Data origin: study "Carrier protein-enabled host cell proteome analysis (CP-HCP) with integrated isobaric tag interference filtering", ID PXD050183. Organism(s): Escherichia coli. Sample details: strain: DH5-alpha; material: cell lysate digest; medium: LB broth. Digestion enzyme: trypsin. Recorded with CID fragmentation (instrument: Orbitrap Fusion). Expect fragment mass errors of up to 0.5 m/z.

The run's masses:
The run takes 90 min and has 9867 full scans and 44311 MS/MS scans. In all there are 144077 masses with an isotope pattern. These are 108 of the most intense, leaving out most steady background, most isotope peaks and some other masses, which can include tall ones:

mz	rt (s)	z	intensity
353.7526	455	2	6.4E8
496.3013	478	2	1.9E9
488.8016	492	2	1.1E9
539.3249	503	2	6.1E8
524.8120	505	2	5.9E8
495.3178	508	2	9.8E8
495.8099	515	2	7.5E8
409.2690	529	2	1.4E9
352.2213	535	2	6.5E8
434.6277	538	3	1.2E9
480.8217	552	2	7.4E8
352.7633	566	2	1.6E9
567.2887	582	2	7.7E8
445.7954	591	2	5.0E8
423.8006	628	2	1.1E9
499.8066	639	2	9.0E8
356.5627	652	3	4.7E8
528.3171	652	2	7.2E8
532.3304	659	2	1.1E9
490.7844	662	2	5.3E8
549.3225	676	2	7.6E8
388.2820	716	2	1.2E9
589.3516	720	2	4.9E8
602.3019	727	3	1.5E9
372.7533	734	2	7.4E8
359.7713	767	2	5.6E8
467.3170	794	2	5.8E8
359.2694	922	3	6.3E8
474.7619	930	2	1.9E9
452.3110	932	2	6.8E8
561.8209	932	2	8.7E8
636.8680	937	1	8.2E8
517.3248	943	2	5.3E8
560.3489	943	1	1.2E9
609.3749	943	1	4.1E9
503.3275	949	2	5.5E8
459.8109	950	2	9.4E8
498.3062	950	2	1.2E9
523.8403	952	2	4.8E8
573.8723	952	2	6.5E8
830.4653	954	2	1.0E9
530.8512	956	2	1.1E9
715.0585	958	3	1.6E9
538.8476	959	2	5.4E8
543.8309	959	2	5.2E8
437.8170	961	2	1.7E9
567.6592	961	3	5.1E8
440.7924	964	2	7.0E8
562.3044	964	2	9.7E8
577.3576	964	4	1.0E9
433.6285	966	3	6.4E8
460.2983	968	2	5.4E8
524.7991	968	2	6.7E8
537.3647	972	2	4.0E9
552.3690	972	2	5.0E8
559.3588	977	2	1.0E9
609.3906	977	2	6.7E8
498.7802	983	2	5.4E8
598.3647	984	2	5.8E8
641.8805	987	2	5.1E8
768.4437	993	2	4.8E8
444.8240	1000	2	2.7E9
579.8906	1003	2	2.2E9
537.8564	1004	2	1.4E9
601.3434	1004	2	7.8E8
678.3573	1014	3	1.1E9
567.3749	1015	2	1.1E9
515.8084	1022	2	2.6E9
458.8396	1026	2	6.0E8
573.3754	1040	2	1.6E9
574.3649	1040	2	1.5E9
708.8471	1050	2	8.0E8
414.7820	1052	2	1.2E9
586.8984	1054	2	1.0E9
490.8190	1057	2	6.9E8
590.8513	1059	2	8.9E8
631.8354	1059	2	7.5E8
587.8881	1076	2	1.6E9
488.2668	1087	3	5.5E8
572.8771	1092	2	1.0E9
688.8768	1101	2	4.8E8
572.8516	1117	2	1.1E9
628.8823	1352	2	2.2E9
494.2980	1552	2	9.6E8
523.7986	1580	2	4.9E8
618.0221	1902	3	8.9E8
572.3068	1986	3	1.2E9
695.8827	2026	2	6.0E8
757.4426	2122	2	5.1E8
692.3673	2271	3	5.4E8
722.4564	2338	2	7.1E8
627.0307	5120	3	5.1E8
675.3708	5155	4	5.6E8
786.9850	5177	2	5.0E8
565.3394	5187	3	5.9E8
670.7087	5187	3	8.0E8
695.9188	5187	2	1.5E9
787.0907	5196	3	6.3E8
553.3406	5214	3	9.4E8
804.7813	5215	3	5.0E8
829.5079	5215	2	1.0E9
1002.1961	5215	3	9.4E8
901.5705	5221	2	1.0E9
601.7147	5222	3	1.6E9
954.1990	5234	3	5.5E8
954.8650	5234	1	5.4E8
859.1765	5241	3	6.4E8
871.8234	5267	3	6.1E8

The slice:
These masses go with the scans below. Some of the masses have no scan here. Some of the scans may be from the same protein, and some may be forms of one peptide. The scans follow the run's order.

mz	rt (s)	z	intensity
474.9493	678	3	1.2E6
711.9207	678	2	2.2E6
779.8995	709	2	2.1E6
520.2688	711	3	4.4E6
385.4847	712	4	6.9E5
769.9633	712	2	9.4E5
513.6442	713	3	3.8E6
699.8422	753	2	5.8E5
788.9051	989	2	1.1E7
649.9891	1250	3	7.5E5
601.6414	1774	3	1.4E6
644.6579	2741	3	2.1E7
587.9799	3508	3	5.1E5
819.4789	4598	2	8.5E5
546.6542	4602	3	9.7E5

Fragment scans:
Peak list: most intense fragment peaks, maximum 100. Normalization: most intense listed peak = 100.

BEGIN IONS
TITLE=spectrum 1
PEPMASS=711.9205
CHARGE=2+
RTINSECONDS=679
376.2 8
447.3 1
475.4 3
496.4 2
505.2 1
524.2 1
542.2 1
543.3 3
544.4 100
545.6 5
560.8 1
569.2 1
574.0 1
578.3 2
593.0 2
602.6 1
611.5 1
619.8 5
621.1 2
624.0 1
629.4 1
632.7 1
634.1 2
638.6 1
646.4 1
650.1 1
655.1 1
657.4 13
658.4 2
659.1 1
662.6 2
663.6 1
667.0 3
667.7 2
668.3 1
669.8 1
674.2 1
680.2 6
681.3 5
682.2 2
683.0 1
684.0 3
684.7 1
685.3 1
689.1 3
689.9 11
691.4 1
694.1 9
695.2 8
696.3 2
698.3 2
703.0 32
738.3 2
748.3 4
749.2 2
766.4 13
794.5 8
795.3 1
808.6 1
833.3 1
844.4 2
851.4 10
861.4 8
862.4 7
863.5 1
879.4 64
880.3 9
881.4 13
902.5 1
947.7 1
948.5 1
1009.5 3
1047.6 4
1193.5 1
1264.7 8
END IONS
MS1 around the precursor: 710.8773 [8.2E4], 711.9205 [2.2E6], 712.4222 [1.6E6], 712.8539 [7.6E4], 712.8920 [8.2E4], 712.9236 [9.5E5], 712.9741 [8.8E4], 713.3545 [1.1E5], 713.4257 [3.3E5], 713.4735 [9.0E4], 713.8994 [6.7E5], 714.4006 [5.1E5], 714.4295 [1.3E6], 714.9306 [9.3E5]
Match: LATQQSHIPAK(tmt), 0.99
Ion assignments: 376.2 -> y1, 544.4 -> y3, 657.4 -> y4, 794.5 -> y5, 881.4 -> y6, 1009.5 -> y7, 619.8 -> y9^2+, 766.4 -> b7, 879.4 -> b8, 1047.6 -> b10, 748.3 -> b7-H2O, 861.4 -> b8-H2O, 851.4 -> a8, 703.0 -> precursor-H2O^2+, 658.4 -> y4 isotope, 749.2 -> b7-H2O isotope, 795.3 -> y5 isotope, 880.3 -> b8 isotope

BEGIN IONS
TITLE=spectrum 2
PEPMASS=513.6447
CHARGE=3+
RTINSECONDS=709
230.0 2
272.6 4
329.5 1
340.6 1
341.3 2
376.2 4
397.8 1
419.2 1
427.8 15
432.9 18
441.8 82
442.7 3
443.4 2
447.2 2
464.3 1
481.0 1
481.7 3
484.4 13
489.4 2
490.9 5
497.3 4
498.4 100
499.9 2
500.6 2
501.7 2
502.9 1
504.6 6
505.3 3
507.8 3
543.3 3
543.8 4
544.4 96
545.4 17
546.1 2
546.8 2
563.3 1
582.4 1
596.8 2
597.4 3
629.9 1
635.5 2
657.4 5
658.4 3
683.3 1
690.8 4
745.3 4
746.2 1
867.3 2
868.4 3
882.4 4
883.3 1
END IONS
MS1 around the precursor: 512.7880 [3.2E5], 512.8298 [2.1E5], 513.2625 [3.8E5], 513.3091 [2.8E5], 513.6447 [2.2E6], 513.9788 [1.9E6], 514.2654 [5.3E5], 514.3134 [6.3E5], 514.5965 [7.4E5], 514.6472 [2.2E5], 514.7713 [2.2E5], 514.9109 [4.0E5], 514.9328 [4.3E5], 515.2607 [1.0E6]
Against scan 1, this peptide measures about 116.09 Da heavier. Shared peaks include that scan's y1, y3 and y4. Shifted by that mass: scan 1's b7 to 882.4 (b6 here).
Match: (tmt)-ATQQSHIPAK(tmt), 0.99
Ion assignments: 376.2 -> y1, 447.2 -> y2, 544.4 -> y3, 272.6 -> y3^2+, 657.4 -> y4, 505.3 -> y7^2+, 658.4 -> b4, 745.3 -> b5, 882.4 -> b6, 498.4 -> b7^2+, 432.9 -> b6-H2O^2+ or y6-NH3^2+, 545.4 -> y3 isotope, 746.2 -> b5 isotope, 883.3 -> b6 isotope

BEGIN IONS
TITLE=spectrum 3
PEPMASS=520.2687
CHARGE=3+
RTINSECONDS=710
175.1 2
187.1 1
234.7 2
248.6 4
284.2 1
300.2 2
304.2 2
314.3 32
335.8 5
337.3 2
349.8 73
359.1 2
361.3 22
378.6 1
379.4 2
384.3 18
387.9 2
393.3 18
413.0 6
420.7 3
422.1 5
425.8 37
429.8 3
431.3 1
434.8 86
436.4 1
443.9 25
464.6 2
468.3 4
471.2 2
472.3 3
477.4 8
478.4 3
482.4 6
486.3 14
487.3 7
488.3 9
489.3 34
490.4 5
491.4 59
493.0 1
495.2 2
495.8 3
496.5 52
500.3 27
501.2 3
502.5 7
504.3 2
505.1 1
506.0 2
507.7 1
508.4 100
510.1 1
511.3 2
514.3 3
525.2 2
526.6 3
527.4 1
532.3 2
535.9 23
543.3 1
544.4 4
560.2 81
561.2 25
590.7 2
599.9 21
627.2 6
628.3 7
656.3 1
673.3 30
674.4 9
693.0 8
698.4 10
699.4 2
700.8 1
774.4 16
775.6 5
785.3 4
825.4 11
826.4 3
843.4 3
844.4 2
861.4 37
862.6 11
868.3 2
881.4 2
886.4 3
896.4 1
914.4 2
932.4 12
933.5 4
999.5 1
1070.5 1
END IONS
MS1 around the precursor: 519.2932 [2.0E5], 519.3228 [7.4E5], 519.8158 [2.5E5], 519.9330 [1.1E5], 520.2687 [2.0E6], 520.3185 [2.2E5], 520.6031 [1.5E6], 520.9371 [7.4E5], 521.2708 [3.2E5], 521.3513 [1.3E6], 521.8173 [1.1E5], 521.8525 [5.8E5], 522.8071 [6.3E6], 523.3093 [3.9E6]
Match: (tmt)-EHMASTLAQGER, 0.99
Ion assignments: 175.1 -> y1, 304.2 -> y2, 361.3 -> y3, 489.3 -> y4, 560.2 -> y5, 673.3 -> y6, 337.3 -> y6^2+, 774.4 -> y7, 387.9 -> y7^2+, 861.4 -> y8, 932.4 -> y9, 359.1 -> b1, 496.5 -> b2, 248.6 -> b2^2+, 627.2 -> b3, 314.3 -> b3^2+, 698.4 -> b4, 349.8 -> b4^2+, 785.3 -> b5, 393.3 -> b5^2+, 886.4 -> b6, 443.9 -> b6^2+, 500.3 -> b7^2+, 535.9 -> b8^2+, 599.9 -> b9^2+, 628.3 -> b10^2+, 693.0 -> b11^2+, 471.2 -> y4-H2O, 384.3 -> b5-H2O^2+, 434.8 -> b6-H2O^2+, 491.4 -> b7-H2O^2+, 468.3 -> a2, 490.4 -> y4 isotope, 561.2 -> y5 isotope, 674.4 -> y6 isotope, 699.4 -> b4 isotope, 862.6 -> y8 isotope, 933.5 -> y9 isotope

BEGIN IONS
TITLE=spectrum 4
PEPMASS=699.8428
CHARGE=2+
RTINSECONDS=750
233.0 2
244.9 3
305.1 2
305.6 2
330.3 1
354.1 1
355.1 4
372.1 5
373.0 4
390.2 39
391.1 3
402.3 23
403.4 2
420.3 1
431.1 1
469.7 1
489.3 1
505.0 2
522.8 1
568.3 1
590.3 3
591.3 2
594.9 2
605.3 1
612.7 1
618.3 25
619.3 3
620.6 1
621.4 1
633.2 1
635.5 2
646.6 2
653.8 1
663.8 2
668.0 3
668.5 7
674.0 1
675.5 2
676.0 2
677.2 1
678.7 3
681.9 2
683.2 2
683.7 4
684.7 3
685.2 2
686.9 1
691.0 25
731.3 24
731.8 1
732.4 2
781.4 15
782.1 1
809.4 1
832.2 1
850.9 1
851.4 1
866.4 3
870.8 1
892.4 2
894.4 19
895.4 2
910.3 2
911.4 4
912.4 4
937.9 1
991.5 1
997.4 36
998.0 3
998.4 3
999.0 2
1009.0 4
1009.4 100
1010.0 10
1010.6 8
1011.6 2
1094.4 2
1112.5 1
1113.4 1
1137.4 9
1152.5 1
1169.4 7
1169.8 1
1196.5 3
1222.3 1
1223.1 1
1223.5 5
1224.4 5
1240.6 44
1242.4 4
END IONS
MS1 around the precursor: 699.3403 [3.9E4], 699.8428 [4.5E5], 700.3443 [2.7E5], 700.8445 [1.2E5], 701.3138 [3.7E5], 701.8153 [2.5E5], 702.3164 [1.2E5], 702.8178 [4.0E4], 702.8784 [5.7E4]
Match: (tmt)-GDSELYDQSR, 0.99
Ion assignments: 390.2 -> y3, 781.4 -> y6, 910.3 -> y7, 997.4 -> y8, 402.3 -> b2, 618.3 -> b4, 731.3 -> b5, 894.4 -> b6, 1009.4 -> b7, 1137.4 -> b8, 372.1 -> y3-H2O, 1094.4 -> y9-H2O, 590.3 -> a4, 866.4 -> a6, 1196.5 -> a9, 691.0 -> precursor-H2O^2+, 403.4 -> b2 isotope, 619.3 -> b4 isotope, 895.4 -> b6 isotope

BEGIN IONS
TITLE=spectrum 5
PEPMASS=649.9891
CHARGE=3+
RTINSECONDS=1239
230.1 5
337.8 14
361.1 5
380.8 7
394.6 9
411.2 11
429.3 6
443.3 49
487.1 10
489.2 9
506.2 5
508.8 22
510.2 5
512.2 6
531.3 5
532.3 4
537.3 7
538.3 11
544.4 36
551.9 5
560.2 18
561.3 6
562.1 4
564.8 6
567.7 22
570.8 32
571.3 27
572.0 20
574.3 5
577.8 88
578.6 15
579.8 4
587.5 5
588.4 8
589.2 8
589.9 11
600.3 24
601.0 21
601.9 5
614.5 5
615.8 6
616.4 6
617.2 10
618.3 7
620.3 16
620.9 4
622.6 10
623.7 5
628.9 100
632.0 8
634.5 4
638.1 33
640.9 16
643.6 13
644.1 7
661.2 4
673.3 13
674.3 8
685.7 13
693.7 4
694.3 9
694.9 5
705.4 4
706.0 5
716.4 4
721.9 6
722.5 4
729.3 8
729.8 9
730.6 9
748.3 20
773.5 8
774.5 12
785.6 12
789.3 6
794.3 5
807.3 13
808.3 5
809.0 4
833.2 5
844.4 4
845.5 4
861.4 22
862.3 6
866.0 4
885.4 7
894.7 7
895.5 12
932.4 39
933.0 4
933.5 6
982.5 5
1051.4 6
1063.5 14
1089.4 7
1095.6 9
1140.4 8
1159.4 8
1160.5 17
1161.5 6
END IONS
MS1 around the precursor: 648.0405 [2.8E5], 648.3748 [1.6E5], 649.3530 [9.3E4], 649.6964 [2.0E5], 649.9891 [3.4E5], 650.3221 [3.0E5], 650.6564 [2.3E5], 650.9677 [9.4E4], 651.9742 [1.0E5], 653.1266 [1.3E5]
Against scan 3, the neutral mass is about 389.16 Da heavier. The peaks in common include that scan's y3, y4, y5, y6, y7, y8 and y9. Shifted by that mass, divided by the ion's charge: scan 3's b1 to 748.3 (b4 here), b2 to 885.4 (b5 here), b2^2+ to 443.3 (b5^2+ here), b3^2+ to 508.8 (b6^2+ here), b4^2+ to 544.4 (b7^2+ here).
Match: (tmt)-EM(ox)LEHMASTLAQGER, 0.99
Ion assignments: 361.1 -> y3, 489.2 -> y4, 560.2 -> y5, 673.3 -> y6, 774.5 -> y7, 861.4 -> y8, 932.4 -> y9, 1063.5 -> y10, 601.0 -> y11^2+, 506.2 -> b2, 748.3 -> b4, 885.4 -> b5, 443.3 -> b5^2+, 508.8 -> b6^2+, 544.4 -> b7^2+, 638.1 -> b9^2+, 694.9 -> b10^2+, 561.3 -> y5 isotope, 862.3 -> y8 isotope

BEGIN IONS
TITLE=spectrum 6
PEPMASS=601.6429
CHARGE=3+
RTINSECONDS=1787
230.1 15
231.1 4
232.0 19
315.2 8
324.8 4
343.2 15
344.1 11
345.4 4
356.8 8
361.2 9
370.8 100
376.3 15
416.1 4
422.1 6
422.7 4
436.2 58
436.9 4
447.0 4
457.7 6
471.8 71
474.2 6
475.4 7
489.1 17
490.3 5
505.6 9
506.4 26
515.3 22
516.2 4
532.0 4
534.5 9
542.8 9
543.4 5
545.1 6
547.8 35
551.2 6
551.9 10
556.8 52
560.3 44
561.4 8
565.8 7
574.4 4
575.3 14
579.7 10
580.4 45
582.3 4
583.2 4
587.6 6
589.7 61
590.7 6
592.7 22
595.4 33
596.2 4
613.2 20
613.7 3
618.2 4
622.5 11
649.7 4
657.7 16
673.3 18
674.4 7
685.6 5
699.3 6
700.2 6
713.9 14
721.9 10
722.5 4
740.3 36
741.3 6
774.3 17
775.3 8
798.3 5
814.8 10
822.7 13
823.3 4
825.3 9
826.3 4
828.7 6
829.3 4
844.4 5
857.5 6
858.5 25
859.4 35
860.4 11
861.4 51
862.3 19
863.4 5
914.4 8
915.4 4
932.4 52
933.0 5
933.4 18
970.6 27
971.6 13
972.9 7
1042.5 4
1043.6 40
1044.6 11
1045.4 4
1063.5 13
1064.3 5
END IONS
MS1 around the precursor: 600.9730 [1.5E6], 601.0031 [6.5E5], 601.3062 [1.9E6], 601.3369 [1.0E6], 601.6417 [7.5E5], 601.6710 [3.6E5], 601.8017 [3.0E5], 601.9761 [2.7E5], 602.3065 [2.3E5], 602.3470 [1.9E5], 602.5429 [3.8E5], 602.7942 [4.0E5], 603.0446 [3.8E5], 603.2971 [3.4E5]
Relative to scan 3, the neutral mass is about 244.12 Da heavier. The peaks in common include scan 3's y4, y5, y6, y7, y8 and y9. Moved by the same mass, divided by the ion's charge: scan 3's b2 to 740.3 (b4 here), b2^2+ to 370.8 (b4^2+ here), b3^2+ to 436.2 (b5^2+ here), b4^2+ to 471.8 (b6^2+ here), b5^2+ to 515.3 (b7^2+ here).
Match: (tmt)-MLEHMASTLAQGER, 0.99
Ion assignments: 489.1 -> y4, 560.3 -> y5, 673.3 -> y6, 774.3 -> y7, 861.4 -> y8, 932.4 -> y9, 1063.5 -> y10, 474.2 -> b2, 740.3 -> b4, 370.8 -> b4^2+, 436.2 -> b5^2+, 471.8 -> b6^2+, 515.3 -> b7^2+, 565.8 -> b8^2+, 622.5 -> b9^2+, 657.7 -> b10^2+, 814.8 -> b13^2+, 506.4 -> b7-H2O^2+, 556.8 -> b8-H2O^2+, 575.3 -> a3, 361.2 -> y3 or b1, 721.9 -> y13^2+ or b11^2+, 561.4 -> y5 isotope, 674.4 -> y6 isotope, 775.3 -> y7 isotope, 862.3 -> y8 isotope, 1064.3 -> y10 isotope

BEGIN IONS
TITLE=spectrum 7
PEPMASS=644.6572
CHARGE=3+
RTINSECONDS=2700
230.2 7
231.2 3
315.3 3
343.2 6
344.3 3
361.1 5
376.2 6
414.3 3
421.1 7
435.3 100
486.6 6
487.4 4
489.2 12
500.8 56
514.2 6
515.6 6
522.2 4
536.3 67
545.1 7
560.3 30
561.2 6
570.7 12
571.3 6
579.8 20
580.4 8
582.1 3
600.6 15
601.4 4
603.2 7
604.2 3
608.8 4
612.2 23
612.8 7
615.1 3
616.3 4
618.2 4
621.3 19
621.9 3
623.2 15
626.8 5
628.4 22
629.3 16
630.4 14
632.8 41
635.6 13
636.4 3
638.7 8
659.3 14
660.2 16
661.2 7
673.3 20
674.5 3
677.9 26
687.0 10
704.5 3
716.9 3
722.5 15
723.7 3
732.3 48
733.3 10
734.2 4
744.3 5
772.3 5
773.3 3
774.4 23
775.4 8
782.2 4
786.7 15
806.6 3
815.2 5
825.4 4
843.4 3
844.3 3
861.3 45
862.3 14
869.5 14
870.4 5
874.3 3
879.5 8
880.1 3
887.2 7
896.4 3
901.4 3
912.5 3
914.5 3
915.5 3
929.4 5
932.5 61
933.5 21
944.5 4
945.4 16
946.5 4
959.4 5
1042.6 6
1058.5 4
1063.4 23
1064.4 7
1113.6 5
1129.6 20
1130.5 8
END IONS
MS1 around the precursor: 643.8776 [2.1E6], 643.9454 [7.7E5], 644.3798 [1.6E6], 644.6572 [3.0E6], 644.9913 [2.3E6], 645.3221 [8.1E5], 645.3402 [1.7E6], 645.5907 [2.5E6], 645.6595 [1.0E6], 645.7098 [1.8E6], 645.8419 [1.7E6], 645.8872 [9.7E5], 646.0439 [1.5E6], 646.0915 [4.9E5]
Relative to scan 5, the neutral mass is about 16.00 Da lighter. Recurring here: that scan's y4, y5, y6, y7, y8, y9, y10 and y11^2+. Moved by the same mass, divided by the ion's charge: that scan's b4 to 732.3, b5 to 869.5, b5^2+ to 435.3, b6^2+ to 500.8, b7^2+ to 536.3.
Match: (tmt)-EMLEHMASTLAQGER, 0.99
Ion assignments: 361.1 -> y3, 489.2 -> y4, 560.3 -> y5, 673.3 -> y6, 774.4 -> y7, 861.3 -> y8, 932.5 -> y9, 1063.4 -> y10, 600.6 -> y11^2+, 732.3 -> b4, 869.5 -> b5, 435.3 -> b5^2+, 500.8 -> b6^2+, 536.3 -> b7^2+, 579.8 -> b8^2+, 687.0 -> b10^2+, 722.5 -> b11^2+, 879.5 -> b14^2+, 570.7 -> b8-H2O^2+, 621.3 -> b9-H2O^2+, 677.9 -> b10-H2O^2+, 638.7 -> precursor-H2O^3+, 561.2 -> y5 isotope, 733.3 -> b4 isotope, 775.4 -> y7 isotope, 862.3 -> y8 isotope, 933.5 -> y9 isotope, 1064.4 -> y10 isotope

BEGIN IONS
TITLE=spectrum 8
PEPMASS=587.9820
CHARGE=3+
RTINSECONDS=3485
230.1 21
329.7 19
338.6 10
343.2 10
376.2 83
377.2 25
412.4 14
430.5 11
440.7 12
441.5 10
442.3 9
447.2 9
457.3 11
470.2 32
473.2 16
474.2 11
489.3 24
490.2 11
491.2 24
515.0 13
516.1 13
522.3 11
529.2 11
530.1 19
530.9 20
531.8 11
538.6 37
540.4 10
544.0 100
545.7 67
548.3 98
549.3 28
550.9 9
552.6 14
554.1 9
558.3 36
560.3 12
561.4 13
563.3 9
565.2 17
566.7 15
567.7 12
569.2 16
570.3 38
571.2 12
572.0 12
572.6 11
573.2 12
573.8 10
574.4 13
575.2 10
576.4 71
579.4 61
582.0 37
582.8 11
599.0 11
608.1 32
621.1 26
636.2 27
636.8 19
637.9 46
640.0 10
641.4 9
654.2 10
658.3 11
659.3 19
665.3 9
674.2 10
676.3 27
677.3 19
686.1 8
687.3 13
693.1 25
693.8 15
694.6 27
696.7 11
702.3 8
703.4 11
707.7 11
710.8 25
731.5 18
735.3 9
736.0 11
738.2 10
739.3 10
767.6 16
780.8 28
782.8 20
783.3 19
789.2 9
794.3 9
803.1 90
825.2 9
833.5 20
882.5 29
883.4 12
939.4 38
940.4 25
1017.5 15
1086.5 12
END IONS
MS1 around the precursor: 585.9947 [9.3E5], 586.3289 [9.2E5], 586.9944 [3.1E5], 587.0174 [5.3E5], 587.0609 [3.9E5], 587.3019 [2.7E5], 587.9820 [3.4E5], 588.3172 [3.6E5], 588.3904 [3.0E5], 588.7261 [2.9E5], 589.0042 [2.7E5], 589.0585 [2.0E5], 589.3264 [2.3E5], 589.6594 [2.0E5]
Match: (tmt)-DYLGGFGFQGDK(tmt), 0.99
Ion assignments: 376.2 -> y1, 491.2 -> y2, 548.3 -> y3, 676.3 -> y4, 440.7 -> y6^2+, 735.3 -> b5, 882.5 -> b6, 939.4 -> b7, 470.2 -> b7^2+, 1086.5 -> b8, 544.0 -> b8^2+, 608.1 -> b9^2+, 636.2 -> b10^2+, 693.8 -> b11^2+, 473.2 -> y2-H2O, 658.3 -> y4-H2O, 659.3 -> y4-NH3, 582.0 -> precursor-H2O^3+, 377.2 -> y1 isotope, 549.3 -> y3 isotope, 883.4 -> b6 isotope, 940.4 -> b7 isotope

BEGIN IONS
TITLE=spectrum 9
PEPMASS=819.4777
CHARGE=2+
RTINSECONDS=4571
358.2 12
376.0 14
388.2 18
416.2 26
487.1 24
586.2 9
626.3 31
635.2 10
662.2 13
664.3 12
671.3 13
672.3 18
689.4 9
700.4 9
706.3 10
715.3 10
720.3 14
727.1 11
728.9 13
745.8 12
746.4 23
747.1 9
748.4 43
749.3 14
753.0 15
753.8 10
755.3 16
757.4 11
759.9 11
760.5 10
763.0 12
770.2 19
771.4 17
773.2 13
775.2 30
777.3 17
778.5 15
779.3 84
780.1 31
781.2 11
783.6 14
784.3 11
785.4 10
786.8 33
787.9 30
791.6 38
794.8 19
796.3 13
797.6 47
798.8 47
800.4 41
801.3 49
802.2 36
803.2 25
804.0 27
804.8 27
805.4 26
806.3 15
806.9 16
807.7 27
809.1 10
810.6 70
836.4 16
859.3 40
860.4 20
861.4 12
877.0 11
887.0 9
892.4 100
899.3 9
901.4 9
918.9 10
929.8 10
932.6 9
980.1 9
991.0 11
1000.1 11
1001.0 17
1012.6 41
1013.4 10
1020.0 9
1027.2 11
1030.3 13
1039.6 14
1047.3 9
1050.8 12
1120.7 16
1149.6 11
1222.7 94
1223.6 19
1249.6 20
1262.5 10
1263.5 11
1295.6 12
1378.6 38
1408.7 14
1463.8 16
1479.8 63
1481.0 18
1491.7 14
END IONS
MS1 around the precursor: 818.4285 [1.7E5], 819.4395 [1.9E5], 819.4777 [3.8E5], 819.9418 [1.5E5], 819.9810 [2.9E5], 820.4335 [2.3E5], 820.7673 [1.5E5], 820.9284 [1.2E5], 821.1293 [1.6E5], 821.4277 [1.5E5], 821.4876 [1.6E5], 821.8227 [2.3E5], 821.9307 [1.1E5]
Match: (tmt)-GEPLPLLSQVAER, 0.98
Ion assignments: 689.4 -> y6, 1012.6 -> y9, 1222.7 -> y11, 416.2 -> b2, 626.3 -> b4, 836.4 -> b6, 1463.8 -> b12, 671.3 -> y6-H2O, 672.3 -> y6-NH3, 388.2 -> a2, 810.6 -> precursor-H2O^2+, 1013.4 -> y9 isotope, 1223.6 -> y11 isotope

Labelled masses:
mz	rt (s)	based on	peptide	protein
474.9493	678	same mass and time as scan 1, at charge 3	LATQQSHIPAK(tmt)	ihfB
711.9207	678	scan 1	LATQQSHIPAK(tmt)	ihfB
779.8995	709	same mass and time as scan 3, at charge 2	(tmt)-EHMASTLAQGER	ihfB
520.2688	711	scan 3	(tmt)-EHMASTLAQGER	ihfB
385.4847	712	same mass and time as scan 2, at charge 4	(tmt)-ATQQSHIPAK(tmt)	ihfB
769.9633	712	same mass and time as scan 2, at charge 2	(tmt)-ATQQSHIPAK(tmt)	ihfB
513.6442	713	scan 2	(tmt)-ATQQSHIPAK(tmt)	ihfB
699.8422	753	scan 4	(tmt)-GDSELYDQSR	yheS
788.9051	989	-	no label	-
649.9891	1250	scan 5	(tmt)-EM(ox)LEHMASTLAQGER	ihfB
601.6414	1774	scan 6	(tmt)-MLEHMASTLAQGER	ihfB
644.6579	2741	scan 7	(tmt)-EMLEHMASTLAQGER	ihfB
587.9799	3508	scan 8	(tmt)-DYLGGFGFQGDK(tmt)	yheS
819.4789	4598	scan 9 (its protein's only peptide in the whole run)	(tmt)-GEPLPLLSQVAER	ugpQ (rests on one peptide)
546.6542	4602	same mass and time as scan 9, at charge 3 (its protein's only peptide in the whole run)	(tmt)-GEPLPLLSQVAER	ugpQ (rests on one peptide)

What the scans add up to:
- Scans 1, 2, 3, 5, 6 and 7: 5 peptides of Integration host factor subunit beta (ihfB, P0A6Y3). These scans cover residues 10-20 and 28-42 of its 94 residues.
- Scans 4 and 8: 2 peptides of Probable ATP-binding protein YheS (yheS, P63390). These scans cover residues 412-423 and 586-595 of its 637 residues.